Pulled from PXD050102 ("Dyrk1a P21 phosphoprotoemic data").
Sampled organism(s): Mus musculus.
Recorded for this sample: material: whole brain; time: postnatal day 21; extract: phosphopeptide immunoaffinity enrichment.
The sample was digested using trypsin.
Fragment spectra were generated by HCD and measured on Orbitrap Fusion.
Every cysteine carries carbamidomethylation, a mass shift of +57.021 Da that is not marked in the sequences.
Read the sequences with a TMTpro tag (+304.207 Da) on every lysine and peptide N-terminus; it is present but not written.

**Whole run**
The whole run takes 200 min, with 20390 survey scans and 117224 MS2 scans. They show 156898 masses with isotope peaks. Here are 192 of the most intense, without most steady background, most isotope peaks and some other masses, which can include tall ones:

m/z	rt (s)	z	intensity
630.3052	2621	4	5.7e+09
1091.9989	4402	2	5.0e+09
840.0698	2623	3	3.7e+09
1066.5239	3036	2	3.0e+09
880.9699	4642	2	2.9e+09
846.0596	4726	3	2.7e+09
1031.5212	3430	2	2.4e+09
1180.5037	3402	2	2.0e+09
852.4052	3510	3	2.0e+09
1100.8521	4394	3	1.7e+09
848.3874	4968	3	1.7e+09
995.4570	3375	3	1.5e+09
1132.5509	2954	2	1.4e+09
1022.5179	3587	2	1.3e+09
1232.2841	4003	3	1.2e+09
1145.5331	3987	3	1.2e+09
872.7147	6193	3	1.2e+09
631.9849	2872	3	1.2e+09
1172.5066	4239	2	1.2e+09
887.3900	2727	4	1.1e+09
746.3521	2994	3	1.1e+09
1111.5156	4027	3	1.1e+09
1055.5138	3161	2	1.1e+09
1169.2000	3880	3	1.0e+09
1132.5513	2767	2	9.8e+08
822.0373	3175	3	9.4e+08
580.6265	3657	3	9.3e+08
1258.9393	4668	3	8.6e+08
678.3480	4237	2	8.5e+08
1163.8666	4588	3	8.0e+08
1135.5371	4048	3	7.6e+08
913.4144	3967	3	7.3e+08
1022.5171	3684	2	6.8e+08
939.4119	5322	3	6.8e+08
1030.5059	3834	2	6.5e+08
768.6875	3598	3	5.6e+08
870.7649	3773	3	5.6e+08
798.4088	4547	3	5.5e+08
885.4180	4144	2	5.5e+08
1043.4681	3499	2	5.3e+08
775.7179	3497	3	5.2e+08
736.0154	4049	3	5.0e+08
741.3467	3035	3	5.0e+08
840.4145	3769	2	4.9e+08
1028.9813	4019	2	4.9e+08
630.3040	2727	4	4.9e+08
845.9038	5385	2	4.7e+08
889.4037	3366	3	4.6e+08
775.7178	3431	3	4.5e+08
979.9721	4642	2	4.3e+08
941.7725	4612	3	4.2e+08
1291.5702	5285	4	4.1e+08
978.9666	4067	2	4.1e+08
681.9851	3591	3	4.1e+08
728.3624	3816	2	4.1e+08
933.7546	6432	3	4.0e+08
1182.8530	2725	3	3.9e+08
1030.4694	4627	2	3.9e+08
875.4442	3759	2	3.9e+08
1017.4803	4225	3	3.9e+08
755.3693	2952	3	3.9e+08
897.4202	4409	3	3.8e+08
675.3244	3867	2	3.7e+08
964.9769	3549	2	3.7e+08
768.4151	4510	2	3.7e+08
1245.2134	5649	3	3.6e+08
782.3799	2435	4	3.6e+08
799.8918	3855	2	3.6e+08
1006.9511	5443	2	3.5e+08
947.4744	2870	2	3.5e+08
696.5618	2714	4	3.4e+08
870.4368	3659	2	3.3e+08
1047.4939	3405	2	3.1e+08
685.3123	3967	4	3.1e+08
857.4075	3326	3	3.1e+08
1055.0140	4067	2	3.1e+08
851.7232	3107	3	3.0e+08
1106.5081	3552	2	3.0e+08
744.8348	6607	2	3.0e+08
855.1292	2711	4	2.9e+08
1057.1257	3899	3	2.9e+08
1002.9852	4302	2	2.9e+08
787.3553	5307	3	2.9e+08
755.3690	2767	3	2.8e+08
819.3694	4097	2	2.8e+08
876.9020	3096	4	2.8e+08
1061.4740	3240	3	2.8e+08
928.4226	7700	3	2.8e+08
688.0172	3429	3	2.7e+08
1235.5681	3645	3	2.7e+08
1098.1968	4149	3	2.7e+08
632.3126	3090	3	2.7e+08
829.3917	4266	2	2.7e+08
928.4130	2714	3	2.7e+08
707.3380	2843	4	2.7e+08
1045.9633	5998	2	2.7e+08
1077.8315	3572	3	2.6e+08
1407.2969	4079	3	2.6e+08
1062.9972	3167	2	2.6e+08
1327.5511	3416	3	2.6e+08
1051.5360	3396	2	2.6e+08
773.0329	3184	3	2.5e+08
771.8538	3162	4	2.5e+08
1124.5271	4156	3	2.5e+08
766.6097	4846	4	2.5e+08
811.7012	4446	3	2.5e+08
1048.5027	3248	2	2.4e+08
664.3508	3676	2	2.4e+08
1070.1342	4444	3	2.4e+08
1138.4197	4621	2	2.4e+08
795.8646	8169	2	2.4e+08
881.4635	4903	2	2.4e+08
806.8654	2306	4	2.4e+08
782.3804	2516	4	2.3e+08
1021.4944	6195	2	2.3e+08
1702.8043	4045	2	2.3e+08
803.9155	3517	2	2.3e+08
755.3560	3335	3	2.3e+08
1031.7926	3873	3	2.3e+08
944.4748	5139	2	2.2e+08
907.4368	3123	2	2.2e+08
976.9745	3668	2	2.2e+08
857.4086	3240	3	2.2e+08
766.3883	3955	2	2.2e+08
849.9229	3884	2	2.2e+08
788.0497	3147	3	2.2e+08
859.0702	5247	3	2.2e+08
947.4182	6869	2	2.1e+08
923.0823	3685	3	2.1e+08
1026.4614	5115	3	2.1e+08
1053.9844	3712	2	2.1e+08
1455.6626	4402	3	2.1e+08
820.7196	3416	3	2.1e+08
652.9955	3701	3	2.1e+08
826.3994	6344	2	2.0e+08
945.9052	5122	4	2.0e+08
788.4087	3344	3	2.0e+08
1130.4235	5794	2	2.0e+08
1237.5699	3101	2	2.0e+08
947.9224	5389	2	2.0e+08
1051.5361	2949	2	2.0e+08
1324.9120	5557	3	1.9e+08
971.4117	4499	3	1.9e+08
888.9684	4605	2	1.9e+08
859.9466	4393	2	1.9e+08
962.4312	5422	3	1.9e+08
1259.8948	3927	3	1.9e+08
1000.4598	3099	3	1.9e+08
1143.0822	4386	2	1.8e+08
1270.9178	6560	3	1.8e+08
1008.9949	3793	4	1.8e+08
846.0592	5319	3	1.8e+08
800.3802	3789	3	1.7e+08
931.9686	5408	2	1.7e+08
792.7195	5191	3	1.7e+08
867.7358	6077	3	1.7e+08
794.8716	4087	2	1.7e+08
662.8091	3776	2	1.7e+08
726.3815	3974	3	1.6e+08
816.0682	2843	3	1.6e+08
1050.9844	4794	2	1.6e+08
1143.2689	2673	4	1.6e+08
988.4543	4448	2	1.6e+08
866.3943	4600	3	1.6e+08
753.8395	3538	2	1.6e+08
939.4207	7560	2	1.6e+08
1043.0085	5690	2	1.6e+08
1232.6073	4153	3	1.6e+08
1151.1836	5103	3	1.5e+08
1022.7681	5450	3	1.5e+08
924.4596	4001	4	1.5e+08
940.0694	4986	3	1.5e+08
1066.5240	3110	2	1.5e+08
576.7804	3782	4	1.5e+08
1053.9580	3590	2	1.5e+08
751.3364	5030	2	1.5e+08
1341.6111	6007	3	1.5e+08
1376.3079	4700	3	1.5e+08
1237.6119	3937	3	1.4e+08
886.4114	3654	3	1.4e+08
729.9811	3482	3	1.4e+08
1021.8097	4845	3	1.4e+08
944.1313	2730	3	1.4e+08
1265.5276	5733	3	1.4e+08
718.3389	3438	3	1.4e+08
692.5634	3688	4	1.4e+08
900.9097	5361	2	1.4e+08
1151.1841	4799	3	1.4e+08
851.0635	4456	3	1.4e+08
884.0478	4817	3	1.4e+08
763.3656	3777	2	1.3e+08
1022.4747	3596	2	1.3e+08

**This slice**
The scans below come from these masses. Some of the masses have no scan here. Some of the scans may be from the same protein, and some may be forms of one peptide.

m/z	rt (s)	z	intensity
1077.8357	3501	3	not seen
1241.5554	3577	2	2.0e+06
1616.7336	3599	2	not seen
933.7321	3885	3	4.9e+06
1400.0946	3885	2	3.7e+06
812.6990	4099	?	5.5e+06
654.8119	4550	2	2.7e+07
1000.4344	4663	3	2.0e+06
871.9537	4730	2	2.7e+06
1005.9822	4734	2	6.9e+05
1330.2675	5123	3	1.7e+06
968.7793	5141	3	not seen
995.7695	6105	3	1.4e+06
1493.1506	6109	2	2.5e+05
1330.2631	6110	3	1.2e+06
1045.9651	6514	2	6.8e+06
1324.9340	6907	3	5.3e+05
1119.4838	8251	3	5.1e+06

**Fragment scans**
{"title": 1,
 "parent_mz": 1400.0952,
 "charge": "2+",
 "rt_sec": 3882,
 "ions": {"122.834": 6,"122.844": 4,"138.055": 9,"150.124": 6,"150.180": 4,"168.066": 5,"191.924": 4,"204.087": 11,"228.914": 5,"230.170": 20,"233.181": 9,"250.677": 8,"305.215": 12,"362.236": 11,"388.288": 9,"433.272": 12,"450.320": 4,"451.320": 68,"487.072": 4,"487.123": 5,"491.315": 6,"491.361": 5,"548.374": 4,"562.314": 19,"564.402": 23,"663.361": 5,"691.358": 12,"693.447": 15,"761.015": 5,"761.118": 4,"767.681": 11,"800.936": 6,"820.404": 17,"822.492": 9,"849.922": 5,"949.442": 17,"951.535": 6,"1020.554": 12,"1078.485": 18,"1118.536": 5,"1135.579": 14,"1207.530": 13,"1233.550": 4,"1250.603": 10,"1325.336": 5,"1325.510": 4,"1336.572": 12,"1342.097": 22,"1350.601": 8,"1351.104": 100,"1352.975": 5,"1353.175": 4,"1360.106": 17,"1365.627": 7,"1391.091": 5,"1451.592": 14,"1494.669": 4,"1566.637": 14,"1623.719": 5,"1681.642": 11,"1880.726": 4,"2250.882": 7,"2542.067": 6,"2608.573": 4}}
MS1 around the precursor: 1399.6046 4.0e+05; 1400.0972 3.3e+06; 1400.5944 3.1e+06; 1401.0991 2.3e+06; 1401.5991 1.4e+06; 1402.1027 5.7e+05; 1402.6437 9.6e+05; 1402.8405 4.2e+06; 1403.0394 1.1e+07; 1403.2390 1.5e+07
Proposed peptides: {"GAEEEEEEEDDDS[Phospho]EEEIK": "very high"}
Protein: Dematin (Dmtn, Q9WV69)
Explained peaks:
parent-H3PO4++ 1351.10
y1 451.32
y2 564.40
b3 562.31
b7 1078.49
b6 949.44
b5 820.40
y3 693.45
b10 1451.59
y7-H3PO4 1135.58
b11 1566.64
b8 1207.53
tag ion 305.22
b2 433.27
b4 691.36
y6-H3PO4 1020.55
b9 1336.57
b12 1681.64
b1 362.24
y8-H3PO4 1250.60
y4 822.49
b17-H3PO4 2250.88
y9-H3PO4 1365.63
y5 951.54
a4 663.36
y11-H3PO4 1623.72
parent-H2O++ 1391.09
y6 1118.54
y10-H3PO4 1494.67
y7 1233.55

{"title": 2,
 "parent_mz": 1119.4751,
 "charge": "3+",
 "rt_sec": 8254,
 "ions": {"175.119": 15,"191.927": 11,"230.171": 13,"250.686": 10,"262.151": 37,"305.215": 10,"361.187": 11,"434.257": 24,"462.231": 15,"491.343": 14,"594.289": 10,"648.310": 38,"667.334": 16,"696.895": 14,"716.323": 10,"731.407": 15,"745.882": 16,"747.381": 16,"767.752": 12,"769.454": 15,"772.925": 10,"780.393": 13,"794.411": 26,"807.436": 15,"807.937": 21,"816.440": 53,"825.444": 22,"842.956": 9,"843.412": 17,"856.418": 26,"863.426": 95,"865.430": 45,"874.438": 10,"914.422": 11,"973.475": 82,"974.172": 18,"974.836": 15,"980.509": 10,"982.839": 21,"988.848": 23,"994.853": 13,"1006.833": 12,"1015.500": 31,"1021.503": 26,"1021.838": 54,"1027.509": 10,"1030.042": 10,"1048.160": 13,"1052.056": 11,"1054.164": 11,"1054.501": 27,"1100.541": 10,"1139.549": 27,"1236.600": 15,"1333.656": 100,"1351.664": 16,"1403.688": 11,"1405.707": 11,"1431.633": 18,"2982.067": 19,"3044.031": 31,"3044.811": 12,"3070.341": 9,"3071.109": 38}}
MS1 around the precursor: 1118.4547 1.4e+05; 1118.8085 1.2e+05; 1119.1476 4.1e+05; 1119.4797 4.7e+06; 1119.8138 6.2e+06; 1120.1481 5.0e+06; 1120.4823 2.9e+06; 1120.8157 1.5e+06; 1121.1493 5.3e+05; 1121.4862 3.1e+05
Proposed peptides: {"ECSLS[Phospho]PKS[Phospho]TS[Phospho]PPPS[Phospho]PEVWAESR": "high"}
Protein: Dematin (Dmtn, Q9WV69)
Explained peaks:
y12-H3PO4 1333.66
b5-H3PO4 863.43
y8 973.48
y5 648.31
y2 262.15
y10-H3PO4 1139.55
b4 794.41
b1 434.26
y12 1431.63
y12-H3PO4++ 667.33
y6 747.38
b7++ 745.88
y1 175.12
y11-H3PO4 1236.60
y4 462.23
b7-H3PO4++ 696.90
b8-H3PO4++ 780.39
b10-H3PO4++ 914.42
tag ion 305.22
b2 594.29
y12++ 716.32

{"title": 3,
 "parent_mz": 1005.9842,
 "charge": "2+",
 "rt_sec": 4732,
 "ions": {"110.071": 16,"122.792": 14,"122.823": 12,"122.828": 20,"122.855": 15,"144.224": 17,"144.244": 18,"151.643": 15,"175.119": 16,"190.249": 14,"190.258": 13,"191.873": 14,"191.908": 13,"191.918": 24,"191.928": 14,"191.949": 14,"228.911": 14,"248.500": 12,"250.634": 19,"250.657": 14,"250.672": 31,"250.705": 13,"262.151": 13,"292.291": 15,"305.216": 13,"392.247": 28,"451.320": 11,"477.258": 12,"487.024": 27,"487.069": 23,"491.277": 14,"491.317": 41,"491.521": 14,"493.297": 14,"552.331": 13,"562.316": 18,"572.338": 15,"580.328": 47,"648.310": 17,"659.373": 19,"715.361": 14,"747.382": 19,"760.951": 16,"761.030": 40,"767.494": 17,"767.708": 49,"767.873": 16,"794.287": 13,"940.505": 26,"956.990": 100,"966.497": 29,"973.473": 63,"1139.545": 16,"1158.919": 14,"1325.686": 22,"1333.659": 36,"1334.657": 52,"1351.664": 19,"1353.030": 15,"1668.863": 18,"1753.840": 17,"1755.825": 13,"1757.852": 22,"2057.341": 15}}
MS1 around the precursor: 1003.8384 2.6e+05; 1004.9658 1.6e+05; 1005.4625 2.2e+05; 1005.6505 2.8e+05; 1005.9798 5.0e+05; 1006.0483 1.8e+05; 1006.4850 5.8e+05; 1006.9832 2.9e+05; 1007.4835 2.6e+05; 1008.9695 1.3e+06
Against scan 2, this peptide measures about 1345.45 Da lighter. Recurring here: that scan's y1, y2, y5, y6 and y8.
Proposed peptides: {"STSPPPS[Phospho]PEVWAESR": "high"}
Protein: Dematin (Dmtn, Q9WV69)
Explained peaks:
parent-H3PO4++ 956.99
y8 973.47
y12-H3PO4 13C 1334.66
b3 580.33
y12-H3PO4 1333.66
b1 392.25
b7-H3PO4 940.51
y6 747.38
b4-H2O 659.37
b3-H2O 562.32
y5 648.31
y10-H3PO4 1139.55
y1 175.12
b2 493.30
a3 552.33
y2 262.15
tag ion 305.22

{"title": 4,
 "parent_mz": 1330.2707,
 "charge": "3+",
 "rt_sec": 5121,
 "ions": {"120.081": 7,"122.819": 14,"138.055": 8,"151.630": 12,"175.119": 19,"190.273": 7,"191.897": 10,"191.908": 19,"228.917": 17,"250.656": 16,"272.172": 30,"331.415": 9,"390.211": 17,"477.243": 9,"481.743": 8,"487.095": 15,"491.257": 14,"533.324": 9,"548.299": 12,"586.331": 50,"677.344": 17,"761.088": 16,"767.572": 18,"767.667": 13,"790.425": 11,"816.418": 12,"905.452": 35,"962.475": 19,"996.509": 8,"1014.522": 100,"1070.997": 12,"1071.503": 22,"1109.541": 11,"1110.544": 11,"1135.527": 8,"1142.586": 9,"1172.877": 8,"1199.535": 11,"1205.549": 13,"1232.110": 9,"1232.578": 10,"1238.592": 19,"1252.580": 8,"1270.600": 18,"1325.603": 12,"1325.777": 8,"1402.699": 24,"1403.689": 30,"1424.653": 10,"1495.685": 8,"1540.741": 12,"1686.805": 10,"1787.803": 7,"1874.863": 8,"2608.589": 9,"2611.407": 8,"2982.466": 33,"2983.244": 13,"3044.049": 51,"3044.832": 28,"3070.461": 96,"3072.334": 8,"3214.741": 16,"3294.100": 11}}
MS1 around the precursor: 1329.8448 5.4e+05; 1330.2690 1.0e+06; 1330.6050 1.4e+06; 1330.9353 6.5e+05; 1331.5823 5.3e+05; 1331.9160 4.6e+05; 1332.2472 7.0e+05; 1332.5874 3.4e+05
Proposed peptides: {"GGEELDGFEGEASSTSM[Oxidation]ISGASS[Phospho]PYQPTTEPVSQR": "moderate", "GGEELDGFEGEASSTSM[Oxidation]ISGAS[Phospho]SPYQPTTEPVSQR": "very low"}
Protein: CKLF-like MARVEL transmembrane domain-containing protein 4 (Cmtm4, Q8CJ61)
Explained peaks for the leading candidate:
y9 1014.52
y5 586.33
b6 905.45
y12 1402.70
b9 1238.59
y1 175.12
b7 962.48
y3 390.21
b4 677.34
y7 816.42
b3 548.30
b8 13C 1110.54
b8 1109.54
b5 790.43
y16-H3PO4 1686.81
b11 1424.65
y10 1142.59
y9-H2O 996.51
b12 1495.69
b27 3072.33
immonium F 120.08

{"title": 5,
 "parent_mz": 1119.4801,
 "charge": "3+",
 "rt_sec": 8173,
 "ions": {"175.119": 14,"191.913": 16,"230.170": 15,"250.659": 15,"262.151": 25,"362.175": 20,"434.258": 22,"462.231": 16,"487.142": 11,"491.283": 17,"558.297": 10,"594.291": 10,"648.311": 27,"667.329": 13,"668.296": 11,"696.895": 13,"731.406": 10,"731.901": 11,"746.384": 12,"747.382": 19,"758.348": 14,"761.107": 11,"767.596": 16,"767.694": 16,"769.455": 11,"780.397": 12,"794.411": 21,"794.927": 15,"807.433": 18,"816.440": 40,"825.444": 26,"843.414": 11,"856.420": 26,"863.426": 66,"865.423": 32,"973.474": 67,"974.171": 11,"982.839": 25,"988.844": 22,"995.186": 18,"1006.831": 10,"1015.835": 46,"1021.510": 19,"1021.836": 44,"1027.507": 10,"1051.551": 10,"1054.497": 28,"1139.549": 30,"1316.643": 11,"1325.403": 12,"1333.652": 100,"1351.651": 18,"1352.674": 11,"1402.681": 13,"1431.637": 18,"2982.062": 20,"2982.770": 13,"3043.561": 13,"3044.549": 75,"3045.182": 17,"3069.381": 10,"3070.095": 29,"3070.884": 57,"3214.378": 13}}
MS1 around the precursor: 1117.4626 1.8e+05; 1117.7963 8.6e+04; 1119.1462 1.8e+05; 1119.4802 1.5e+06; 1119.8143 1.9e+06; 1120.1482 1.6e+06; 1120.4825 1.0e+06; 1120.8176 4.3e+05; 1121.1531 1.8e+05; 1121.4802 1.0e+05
The same precursor as scan 2. Shared peaks include scan 2's b4, y1, y2, y4, y5, y6, y8 and y12.
Proposed peptides: {"ECSLS[Phospho]PKS[Phospho]TS[Phospho]PPPS[Phospho]PEVWAESR": "high", "ECSLS[Phospho]PKST[Phospho]S[Phospho]PPPS[Phospho]PEVWAESR": "very low"}
Protein: Dematin (Dmtn, Q9WV69)
Explained peaks for the leading candidate:
y12-H3PO4 1333.65
y8 973.47
b5-H3PO4 863.43
y10-H3PO4 1139.55
y5 648.31
y2 262.15
b1 434.26
b4 794.41
y6 747.38
y12 1431.64
y4 462.23
y1 175.12
b7-H3PO4++ 696.90
y12-H3PO4++ 667.33
b8-H3PO4++ 780.40
b2 594.29

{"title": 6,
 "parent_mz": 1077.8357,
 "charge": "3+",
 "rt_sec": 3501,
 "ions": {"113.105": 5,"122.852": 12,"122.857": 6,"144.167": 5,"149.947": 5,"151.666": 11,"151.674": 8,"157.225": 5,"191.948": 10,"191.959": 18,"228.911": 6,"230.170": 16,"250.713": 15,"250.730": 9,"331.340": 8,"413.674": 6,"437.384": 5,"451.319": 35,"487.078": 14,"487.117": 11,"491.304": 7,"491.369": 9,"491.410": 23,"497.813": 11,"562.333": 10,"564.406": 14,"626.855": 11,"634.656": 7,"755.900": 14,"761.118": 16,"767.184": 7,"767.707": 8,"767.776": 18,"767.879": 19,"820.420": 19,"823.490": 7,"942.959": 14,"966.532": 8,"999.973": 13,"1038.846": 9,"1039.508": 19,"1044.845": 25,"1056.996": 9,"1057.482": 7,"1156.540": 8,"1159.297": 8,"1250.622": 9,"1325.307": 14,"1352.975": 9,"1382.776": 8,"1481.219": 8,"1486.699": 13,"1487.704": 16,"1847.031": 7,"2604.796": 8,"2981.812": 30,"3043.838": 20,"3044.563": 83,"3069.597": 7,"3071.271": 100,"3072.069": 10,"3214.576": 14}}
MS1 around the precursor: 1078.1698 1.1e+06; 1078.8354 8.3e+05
Proposed peptides: {"KGAEEEEEEEDDDS[Phospho]EEEIK": "very high"}
Protein: Dematin (Dmtn, Q9WV69)
Explained peaks:
y1 451.32
b9++ 820.42
y2 564.41
b8++ 755.90
b12++ 999.97
b4++ 497.81
b6++ 626.86
b5++ 562.33
b13++ 1057.48

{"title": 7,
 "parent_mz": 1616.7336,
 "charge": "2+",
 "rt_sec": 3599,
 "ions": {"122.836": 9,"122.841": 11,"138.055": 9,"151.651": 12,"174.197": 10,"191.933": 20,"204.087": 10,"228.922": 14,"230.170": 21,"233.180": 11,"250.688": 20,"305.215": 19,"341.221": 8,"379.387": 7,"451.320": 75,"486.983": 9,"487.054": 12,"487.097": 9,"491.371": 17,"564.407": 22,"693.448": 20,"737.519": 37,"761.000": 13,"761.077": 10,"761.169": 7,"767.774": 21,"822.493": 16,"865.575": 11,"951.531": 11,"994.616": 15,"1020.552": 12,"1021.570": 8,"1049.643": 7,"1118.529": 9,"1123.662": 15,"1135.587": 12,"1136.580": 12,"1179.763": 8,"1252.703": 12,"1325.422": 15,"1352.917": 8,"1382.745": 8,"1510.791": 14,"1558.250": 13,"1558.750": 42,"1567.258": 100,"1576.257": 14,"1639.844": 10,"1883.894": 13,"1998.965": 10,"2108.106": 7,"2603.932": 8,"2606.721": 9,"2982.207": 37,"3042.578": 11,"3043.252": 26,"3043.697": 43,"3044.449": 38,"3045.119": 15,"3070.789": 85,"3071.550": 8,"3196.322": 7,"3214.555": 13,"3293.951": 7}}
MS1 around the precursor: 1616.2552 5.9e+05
Proposed peptides: {"KGAEEEEEEEDDDS[Phospho]EEEIK isolated at M+1": "very high"}
Protein: Dematin (Dmtn, Q9WV69)
Explained peaks:
parent-H3PO4++ 1567.26
y1 451.32
b1 737.52
y2 564.41
y3 693.45
tag ion 305.22
y4 822.49
b5 1123.66
b4 994.62
b8 1510.79
b11 1883.89
y6-H3PO4 1020.55
y7-H3PO4 13C 1136.58
y7-H3PO4 1135.59
b6 1252.70
y5 951.53
b3 865.58
b9 1639.84
y6 1118.53

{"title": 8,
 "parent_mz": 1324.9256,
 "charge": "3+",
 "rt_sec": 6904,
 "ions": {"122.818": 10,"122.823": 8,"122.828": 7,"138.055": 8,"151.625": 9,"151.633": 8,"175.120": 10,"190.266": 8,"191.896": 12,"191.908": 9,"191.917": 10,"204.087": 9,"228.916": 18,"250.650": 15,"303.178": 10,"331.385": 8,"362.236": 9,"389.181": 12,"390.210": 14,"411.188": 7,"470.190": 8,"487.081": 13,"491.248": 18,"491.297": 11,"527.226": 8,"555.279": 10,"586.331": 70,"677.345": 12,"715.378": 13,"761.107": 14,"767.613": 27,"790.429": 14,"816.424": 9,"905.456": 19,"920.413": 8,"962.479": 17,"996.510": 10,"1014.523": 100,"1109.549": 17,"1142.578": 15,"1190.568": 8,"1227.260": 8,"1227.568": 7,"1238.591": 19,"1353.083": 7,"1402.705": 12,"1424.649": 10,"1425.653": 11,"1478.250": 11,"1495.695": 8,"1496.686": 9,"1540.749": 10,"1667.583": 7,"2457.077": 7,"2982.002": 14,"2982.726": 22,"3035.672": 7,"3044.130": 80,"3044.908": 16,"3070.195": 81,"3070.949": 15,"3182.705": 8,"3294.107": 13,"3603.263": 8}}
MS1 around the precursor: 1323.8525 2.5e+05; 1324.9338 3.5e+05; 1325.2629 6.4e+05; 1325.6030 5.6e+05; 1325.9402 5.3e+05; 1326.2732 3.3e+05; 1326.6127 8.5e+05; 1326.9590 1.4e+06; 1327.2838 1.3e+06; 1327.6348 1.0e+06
Proposed peptides: {"GGEELDGFEGEASS[Phospho]TSMISGASSPYQPTTEPVSQR": "very low", "GGEELDGFEGEAS[Phospho]STSMISGASSPYQPTTEPVSQR": "very low", "GGEELDGFEGEASSTS[Phospho]MISGASSPYQPTTEPVSQR": "very low", "GGEELDGFEGEASSTSMISGASS[Phospho]PYQPTTEPVSQR": "very low"}
Protein: CKLF-like MARVEL transmembrane domain-containing protein 4 (Cmtm4, Q8CJ61), if the peptide is right
Explained peaks for the leading candidate:
y9 1014.52
y5 586.33
b6 905.46
b9 1238.59
b8 1109.55
b7 962.48
y10 1142.58
b5 790.43
y3 390.21
y6 715.38
b4 677.35
y12 1402.71
int(PYQ) 389.18
b11 13C 1425.65
y1 175.12
y9-H2O 996.51
b11 1424.65
y2 303.18
b12 13C 1496.69
y7 816.42
b1 362.24
y23-H3PO4++ 1190.57
b12 1495.70

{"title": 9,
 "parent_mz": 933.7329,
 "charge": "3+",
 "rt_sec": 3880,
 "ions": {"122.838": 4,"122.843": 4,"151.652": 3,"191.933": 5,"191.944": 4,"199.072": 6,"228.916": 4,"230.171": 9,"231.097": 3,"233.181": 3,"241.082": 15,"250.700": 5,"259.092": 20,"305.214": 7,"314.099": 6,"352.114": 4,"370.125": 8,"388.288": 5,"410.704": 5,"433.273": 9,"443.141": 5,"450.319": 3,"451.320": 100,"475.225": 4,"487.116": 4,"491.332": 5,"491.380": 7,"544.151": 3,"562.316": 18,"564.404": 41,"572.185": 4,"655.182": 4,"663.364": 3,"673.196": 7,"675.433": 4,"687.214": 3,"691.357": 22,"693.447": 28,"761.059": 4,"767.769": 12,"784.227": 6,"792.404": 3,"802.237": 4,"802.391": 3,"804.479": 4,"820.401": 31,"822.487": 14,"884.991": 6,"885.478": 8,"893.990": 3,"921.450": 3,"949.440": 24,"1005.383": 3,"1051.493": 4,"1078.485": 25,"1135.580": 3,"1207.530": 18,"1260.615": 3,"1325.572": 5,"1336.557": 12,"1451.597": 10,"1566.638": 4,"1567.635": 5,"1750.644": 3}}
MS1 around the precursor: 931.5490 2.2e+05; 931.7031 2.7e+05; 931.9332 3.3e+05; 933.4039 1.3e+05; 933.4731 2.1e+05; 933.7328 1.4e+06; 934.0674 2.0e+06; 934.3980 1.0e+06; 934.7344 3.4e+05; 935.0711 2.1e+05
The same neutral mass as scan 1, at another charge and at about the same time. Recurring here: scan 1's b7, b8, b10, b11, y1, y2, y3 and y4.
Proposed peptides: {"GAEEEEEEEDDDS[Phospho]EEEIK": "very high"}
Protein: Dematin (Dmtn, Q9WV69)
Explained peaks:
y1 451.32
y2 564.40
b5 820.40
y3 693.45
b7 1078.49
b6 949.44
b4 691.36
int(EE) 259.09
b8 1207.53
b3 562.32
int(EE-H2O) 241.08
y4 822.49
b10 1451.60
b2 433.27
tag ion 305.21
b11 13C 1567.64
y3-H2O 675.43
b11 1566.64
y4-H2O 804.48
y7-H3PO4 1135.58
a5 792.40
a6 921.45
b5-H2O 802.39
int(EE-CO) 231.10
a4 663.36

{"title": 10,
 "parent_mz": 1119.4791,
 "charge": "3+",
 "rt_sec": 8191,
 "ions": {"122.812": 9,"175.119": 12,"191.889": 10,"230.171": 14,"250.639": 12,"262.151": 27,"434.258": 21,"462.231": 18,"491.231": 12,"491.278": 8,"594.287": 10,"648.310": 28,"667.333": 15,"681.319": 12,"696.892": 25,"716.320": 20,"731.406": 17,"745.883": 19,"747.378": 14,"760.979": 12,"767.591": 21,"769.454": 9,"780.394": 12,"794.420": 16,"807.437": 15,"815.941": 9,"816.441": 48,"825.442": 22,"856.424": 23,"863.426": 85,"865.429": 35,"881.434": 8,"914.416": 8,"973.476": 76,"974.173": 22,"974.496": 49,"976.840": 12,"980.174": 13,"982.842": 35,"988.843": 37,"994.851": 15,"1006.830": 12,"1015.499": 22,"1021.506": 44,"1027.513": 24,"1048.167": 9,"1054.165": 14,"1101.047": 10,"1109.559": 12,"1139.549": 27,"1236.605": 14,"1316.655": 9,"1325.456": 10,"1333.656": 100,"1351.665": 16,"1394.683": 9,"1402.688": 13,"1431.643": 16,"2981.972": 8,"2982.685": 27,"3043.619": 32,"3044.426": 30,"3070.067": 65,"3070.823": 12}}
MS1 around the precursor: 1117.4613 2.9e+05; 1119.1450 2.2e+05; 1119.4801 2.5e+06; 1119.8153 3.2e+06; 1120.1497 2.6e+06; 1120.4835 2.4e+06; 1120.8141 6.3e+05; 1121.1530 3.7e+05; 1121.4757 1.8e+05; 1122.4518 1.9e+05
The same precursor as scan 5 and at about the same time. The peaks in common include that scan's b2, y1, y2, y4, y5, y6, y8 and y12.
Proposed peptides: {"ECSLS[Phospho]PKS[Phospho]TS[Phospho]PPPS[Phospho]PEVWAESR": "high", "ECSLS[Phospho]PKS[Phospho]T[Phospho]SPPPS[Phospho]PEVWAESR": "very low"}
Protein: Dematin (Dmtn, Q9WV69)
Explained peaks for the leading candidate:
y12-H3PO4 1333.66
b5-H3PO4 863.43
y8 973.48
y5 648.31
y10-H3PO4 1139.55
y2 262.15
b7-H3PO4++ 696.89
b1 434.26
y12++ 716.32
b7++ 745.88
y4 462.23
y12 1431.64
y12-H3PO4++ 667.33
y6 747.38
y11-H3PO4 1236.61
y1 175.12
b3 681.32
b8-H3PO4++ 780.39
b2 594.29
b10-H3PO4++ 914.42

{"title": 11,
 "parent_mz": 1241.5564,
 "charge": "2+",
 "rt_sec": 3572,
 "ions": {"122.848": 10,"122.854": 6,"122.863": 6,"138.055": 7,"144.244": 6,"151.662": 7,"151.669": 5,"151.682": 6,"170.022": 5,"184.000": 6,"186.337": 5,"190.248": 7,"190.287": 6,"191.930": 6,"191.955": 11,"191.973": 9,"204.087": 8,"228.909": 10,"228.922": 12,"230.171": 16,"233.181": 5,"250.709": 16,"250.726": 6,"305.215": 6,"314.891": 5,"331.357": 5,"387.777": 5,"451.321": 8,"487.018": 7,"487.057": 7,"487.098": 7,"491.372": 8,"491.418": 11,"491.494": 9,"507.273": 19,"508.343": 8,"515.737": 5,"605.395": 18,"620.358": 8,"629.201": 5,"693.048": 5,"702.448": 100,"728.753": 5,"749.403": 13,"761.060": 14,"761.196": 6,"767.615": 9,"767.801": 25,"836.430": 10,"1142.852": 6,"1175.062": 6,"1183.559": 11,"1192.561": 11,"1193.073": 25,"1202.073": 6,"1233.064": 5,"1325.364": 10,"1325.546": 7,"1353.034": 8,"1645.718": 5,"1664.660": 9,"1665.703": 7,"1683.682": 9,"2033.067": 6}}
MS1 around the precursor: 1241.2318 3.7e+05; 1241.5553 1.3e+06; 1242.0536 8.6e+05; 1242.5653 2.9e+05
Proposed peptides: {"SDIESS[Phospho]SDDEDSEPPGK": "low", "SDIESSS[Phospho]DDEDSEPPGK": "very low", "SDIESSSDDEDS[Phospho]EPPGK": "very low"}
Protein: Ceramide synthase 6 (Cers6, Q8C172)
Explained peaks for the leading candidate:
y4 702.45
parent-H3PO4++ 13C 1193.07
b2 507.27
y3 605.40
b4 749.40
parent-H3PO4++ 1192.56
b5 836.43
b3 620.36
y2 508.34
y1 451.32
tag ion 305.22

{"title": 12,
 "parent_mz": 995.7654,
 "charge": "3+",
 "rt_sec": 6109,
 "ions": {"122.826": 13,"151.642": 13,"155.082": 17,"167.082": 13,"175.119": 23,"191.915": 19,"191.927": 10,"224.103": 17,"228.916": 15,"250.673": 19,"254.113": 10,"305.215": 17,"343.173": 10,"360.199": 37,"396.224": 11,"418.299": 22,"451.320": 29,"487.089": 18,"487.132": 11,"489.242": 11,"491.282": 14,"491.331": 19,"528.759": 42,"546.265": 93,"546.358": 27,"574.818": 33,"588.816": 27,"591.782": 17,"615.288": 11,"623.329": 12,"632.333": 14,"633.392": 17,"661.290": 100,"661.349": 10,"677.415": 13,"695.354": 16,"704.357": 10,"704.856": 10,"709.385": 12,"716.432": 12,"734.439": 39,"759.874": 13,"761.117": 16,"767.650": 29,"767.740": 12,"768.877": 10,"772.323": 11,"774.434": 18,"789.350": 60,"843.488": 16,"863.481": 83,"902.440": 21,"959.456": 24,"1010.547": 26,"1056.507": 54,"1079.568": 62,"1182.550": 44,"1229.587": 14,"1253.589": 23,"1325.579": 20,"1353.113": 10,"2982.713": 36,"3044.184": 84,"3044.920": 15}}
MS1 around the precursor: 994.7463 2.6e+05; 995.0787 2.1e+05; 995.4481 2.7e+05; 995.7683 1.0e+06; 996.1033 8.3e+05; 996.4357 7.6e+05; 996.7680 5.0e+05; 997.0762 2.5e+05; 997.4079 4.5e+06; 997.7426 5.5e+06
Proposed peptides: {"LQSTEFS[Phospho]PS[Phospho]GSEAGSPGLQN[Deamidated]GEGQR": "high"}
Protein: Dematin (Dmtn, Q9WV69)
Explained peaks:
y6 661.29
y5 546.27
b5 863.48
b7-H3PO4 1079.57
y7 789.35
y10 1056.51
y12-H2O 1182.55
y10++ 528.76
b4 734.44
y3 360.20
b2 546.36
b6 1010.55
y9 959.46
y1 175.12
y13-H2O 1253.59
b1 418.30
y8 902.44
y12-H2O++ 591.78
b3 633.39
int(PG) 155.08
tag ion 305.22
b4-H2O 716.43
y4 489.24
y7-NH3 772.32
int(PGLQ) 396.22
y3-NH3 343.17

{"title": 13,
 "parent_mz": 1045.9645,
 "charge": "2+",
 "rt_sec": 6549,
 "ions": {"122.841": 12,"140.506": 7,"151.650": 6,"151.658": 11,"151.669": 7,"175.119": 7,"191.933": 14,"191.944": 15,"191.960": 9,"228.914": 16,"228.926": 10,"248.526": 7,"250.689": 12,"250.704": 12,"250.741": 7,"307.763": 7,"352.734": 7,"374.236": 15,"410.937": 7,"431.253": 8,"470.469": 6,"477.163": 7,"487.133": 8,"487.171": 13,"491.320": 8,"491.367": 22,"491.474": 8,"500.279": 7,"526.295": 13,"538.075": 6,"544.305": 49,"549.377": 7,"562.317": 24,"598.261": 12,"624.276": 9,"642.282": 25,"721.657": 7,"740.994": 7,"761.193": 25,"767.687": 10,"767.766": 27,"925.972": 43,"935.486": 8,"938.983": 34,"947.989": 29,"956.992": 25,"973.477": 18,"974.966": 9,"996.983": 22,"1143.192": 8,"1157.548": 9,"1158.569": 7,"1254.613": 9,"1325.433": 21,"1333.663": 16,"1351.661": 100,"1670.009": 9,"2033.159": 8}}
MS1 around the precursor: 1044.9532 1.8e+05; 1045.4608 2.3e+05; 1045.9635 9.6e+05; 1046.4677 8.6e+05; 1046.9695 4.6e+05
Proposed peptides: {"S[Phospho]TS[Phospho]PPPSPEVWAESR": "high"}
Protein: Dematin (Dmtn, Q9WV69)
Explained peaks:
y12 1351.66
b3-H3PO4 642.28
parent-H3PO4++ 996.98
y8 973.48
y12-H2O 1333.66
y11 1254.61
y10 1157.55
y1 175.12

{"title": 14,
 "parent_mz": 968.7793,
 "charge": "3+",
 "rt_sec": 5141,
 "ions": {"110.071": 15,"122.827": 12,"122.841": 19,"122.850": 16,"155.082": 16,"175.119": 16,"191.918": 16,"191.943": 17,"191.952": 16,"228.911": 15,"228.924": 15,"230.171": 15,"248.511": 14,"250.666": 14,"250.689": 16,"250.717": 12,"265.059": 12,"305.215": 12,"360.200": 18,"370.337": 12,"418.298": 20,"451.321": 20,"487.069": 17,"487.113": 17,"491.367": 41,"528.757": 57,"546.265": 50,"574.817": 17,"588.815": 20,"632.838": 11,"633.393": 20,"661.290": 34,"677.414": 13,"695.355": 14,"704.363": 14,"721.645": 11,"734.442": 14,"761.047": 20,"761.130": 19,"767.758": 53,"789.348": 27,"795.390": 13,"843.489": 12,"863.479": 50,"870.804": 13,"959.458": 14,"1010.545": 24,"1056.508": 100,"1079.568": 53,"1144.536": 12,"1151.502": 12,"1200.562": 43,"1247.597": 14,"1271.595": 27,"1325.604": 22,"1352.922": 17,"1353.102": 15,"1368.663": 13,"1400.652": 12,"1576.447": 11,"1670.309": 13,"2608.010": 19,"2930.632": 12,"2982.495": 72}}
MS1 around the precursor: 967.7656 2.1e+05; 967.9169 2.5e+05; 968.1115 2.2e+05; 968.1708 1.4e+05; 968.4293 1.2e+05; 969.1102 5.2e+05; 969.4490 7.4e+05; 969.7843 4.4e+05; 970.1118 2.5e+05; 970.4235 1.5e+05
Against scan 12, this peptide measures about 80.96 Da lighter. Shared peaks include that scan's b1, b3, b4, b5, b6, y1, y3 and y5.
Proposed peptides: {"LQSTEFS[Phospho]PSGSEAGSPGLQNGEGQR": "high"}
Protein: Dematin (Dmtn, Q9WV69)
Explained peaks:
b7-H3PO4 1079.57
y5 546.27
b5 863.48
b6 1010.55
b1 418.30
b3 633.39
y3 360.20
y1 175.12
b4 734.44
b10-H2O 1400.65
tag ion 305.22

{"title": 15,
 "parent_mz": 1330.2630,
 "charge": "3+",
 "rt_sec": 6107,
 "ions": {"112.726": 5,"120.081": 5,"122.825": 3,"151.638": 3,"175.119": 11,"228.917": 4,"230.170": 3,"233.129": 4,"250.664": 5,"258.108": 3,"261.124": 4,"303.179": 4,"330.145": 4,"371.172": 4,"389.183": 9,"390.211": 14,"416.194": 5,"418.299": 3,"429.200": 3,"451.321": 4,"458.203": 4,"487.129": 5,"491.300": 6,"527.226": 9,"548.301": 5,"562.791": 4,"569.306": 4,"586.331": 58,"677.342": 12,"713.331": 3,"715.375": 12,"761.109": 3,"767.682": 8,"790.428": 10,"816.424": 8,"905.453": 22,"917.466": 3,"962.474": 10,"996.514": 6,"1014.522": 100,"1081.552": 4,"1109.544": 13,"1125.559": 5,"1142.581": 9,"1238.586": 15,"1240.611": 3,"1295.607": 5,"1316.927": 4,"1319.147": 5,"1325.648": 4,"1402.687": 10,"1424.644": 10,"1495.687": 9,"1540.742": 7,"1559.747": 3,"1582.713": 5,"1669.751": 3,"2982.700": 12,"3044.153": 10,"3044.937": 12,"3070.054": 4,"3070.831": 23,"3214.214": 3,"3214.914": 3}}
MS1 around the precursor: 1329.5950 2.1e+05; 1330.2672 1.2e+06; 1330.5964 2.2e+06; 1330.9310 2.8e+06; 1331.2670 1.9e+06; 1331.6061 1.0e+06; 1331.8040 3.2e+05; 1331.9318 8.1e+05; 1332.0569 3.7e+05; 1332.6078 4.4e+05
Proposed peptides: {"GGEELDGFEGEASSTSM[Oxidation]ISGASS[Phospho]PYQPTTEPVSQR": "low", "GGEELDGFEGEASSTSM[Oxidation]IS[Phospho]GASSPYQPTTEPVSQR": "very low", "GGEELDGFEGEASSTS[Phospho]M[Oxidation]ISGASSPYQPTTEPVSQR": "very low", "GGEELDGFEGEASSTSM[Oxidation]ISGAS[Phospho]SPYQPTTEPVSQR": "very low"}
Protein: CKLF-like MARVEL transmembrane domain-containing protein 4 (Cmtm4, Q8CJ61)
Explained peaks for the leading candidate:
y9 1014.52
y5 586.33
b6 905.45
b9 1238.59
y3 390.21
b8 1109.54
y6 715.38
b4 677.34
y1 175.12
b11 1424.64
b7 962.47
b5 790.43
y12 1402.69
b12 1495.69
int(PYQ) 389.18
y10 1142.58
y7 816.42
y9-H2O 996.51
immonium F 120.08
b13 1582.71
b3 548.30
b10 1295.61
y10-NH3 1125.56
int(PY-CO) 233.13
y10-H2O++ 562.79
y5-NH3 569.31
int(PY) 261.12
a8 1081.55
y2 303.18
b14 1669.75
y8 917.47
int(GEA) 258.11
int(GEEL) 429.20

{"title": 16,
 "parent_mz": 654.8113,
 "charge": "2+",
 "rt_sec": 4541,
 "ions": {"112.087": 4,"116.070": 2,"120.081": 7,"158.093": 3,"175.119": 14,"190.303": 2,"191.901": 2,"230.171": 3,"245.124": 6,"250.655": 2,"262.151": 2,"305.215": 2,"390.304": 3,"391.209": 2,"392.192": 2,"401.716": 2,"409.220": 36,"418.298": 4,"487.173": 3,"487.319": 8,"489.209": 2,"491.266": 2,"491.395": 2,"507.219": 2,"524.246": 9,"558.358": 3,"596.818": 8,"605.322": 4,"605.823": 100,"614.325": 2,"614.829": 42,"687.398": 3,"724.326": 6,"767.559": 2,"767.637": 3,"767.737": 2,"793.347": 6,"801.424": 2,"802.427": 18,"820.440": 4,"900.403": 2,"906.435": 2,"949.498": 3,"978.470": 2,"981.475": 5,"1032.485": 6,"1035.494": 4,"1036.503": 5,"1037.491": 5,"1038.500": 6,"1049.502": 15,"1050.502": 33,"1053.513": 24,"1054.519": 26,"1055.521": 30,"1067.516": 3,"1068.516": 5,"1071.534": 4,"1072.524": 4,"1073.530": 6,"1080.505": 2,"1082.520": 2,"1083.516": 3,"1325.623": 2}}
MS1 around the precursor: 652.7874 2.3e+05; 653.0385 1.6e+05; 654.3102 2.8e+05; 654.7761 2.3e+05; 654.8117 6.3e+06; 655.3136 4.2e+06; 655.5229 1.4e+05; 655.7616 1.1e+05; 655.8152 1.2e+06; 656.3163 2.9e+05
Proposed peptides: {"LS[Phospho]AEDFSR": "very high"}
Protein: Dematin (Dmtn, Q9WV69)
Explained peaks:
parent-H3PO4++ 605.82
y3 409.22
b5-H3PO4 802.43
y1 175.12
y4 524.25
b2-H3PO4 487.32
immonium F 120.08
y2-NH3 245.12
y6 724.33
y7-H3PO4 793.35
b1 418.30
immonium R-NH3 112.09
b6-H3PO4 949.50
b4-H3PO4 687.40
y1-NH3 158.09
b3-H3PO4 558.36
a1 390.30
tag ion 305.22
y2 262.15
b5 900.40
y4-NH3 507.22
y3-NH3 392.19
y3-H2O 391.21

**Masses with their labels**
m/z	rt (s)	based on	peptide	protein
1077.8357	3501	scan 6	KGAEEEEEEEDDDS[Phospho]EEEIK	Dmtn
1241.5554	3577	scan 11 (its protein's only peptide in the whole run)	SDIESS[Phospho]SDDEDSEPPGK (site uncertain)	Cers6 (rests on one peptide)
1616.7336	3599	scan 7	KGAEEEEEEEDDDS[Phospho]EEEIK isolated at M+1	Dmtn
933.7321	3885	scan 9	GAEEEEEEEDDDS[Phospho]EEEIK	Dmtn
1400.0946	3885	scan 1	GAEEEEEEEDDDS[Phospho]EEEIK	Dmtn
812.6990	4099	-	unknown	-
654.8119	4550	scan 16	LS[Phospho]AEDFSR	Dmtn
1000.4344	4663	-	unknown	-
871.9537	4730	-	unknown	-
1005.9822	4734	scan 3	STSPPPS[Phospho]PEVWAESR	Dmtn
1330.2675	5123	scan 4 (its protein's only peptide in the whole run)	GGEELDGFEGEASSTSM[Oxidation]ISGASS[Phospho]PYQPTTEPVSQR (site uncertain)	Cmtm4 (rests on one peptide)
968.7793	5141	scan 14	LQSTEFS[Phospho]PSGSEAGSPGLQNGEGQR	Dmtn
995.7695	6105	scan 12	LQSTEFS[Phospho]PS[Phospho]GSEAGSPGLQN[Deamidated]GEGQR	Dmtn
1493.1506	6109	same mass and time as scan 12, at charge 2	LQSTEFS[Phospho]PS[Phospho]GSEAGSPGLQN[Deamidated]GEGQR	Dmtn
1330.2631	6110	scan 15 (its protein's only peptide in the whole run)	GGEELDGFEGEASSTSM[Oxidation]ISGASS[Phospho]PYQPTTEPVSQR (site uncertain)	Cmtm4 (rests on one peptide)
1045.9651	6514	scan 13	S[Phospho]TS[Phospho]PPPSPEVWAESR	Dmtn
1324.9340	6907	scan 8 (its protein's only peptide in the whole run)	GGEELDGFEGEASS[Phospho]TSMISGASSPYQPTTEPVSQR (only a guess)	Cmtm4, if the peptide is right (rests on one peptide)
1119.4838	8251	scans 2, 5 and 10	ECSLS[Phospho]PKS[Phospho]TS[Phospho]PPPS[Phospho]PEVWAESR	Dmtn

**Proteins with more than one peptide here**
- Scans 1, 2, 3, 5, 6, 7, 9, 10, 12, 13, 14 and 16: 6 peptides of Dematin (Dmtn, Q9WV69). These scans cover residues 83-104, 213-231, 301-325 and 371-378 of its 405 residues.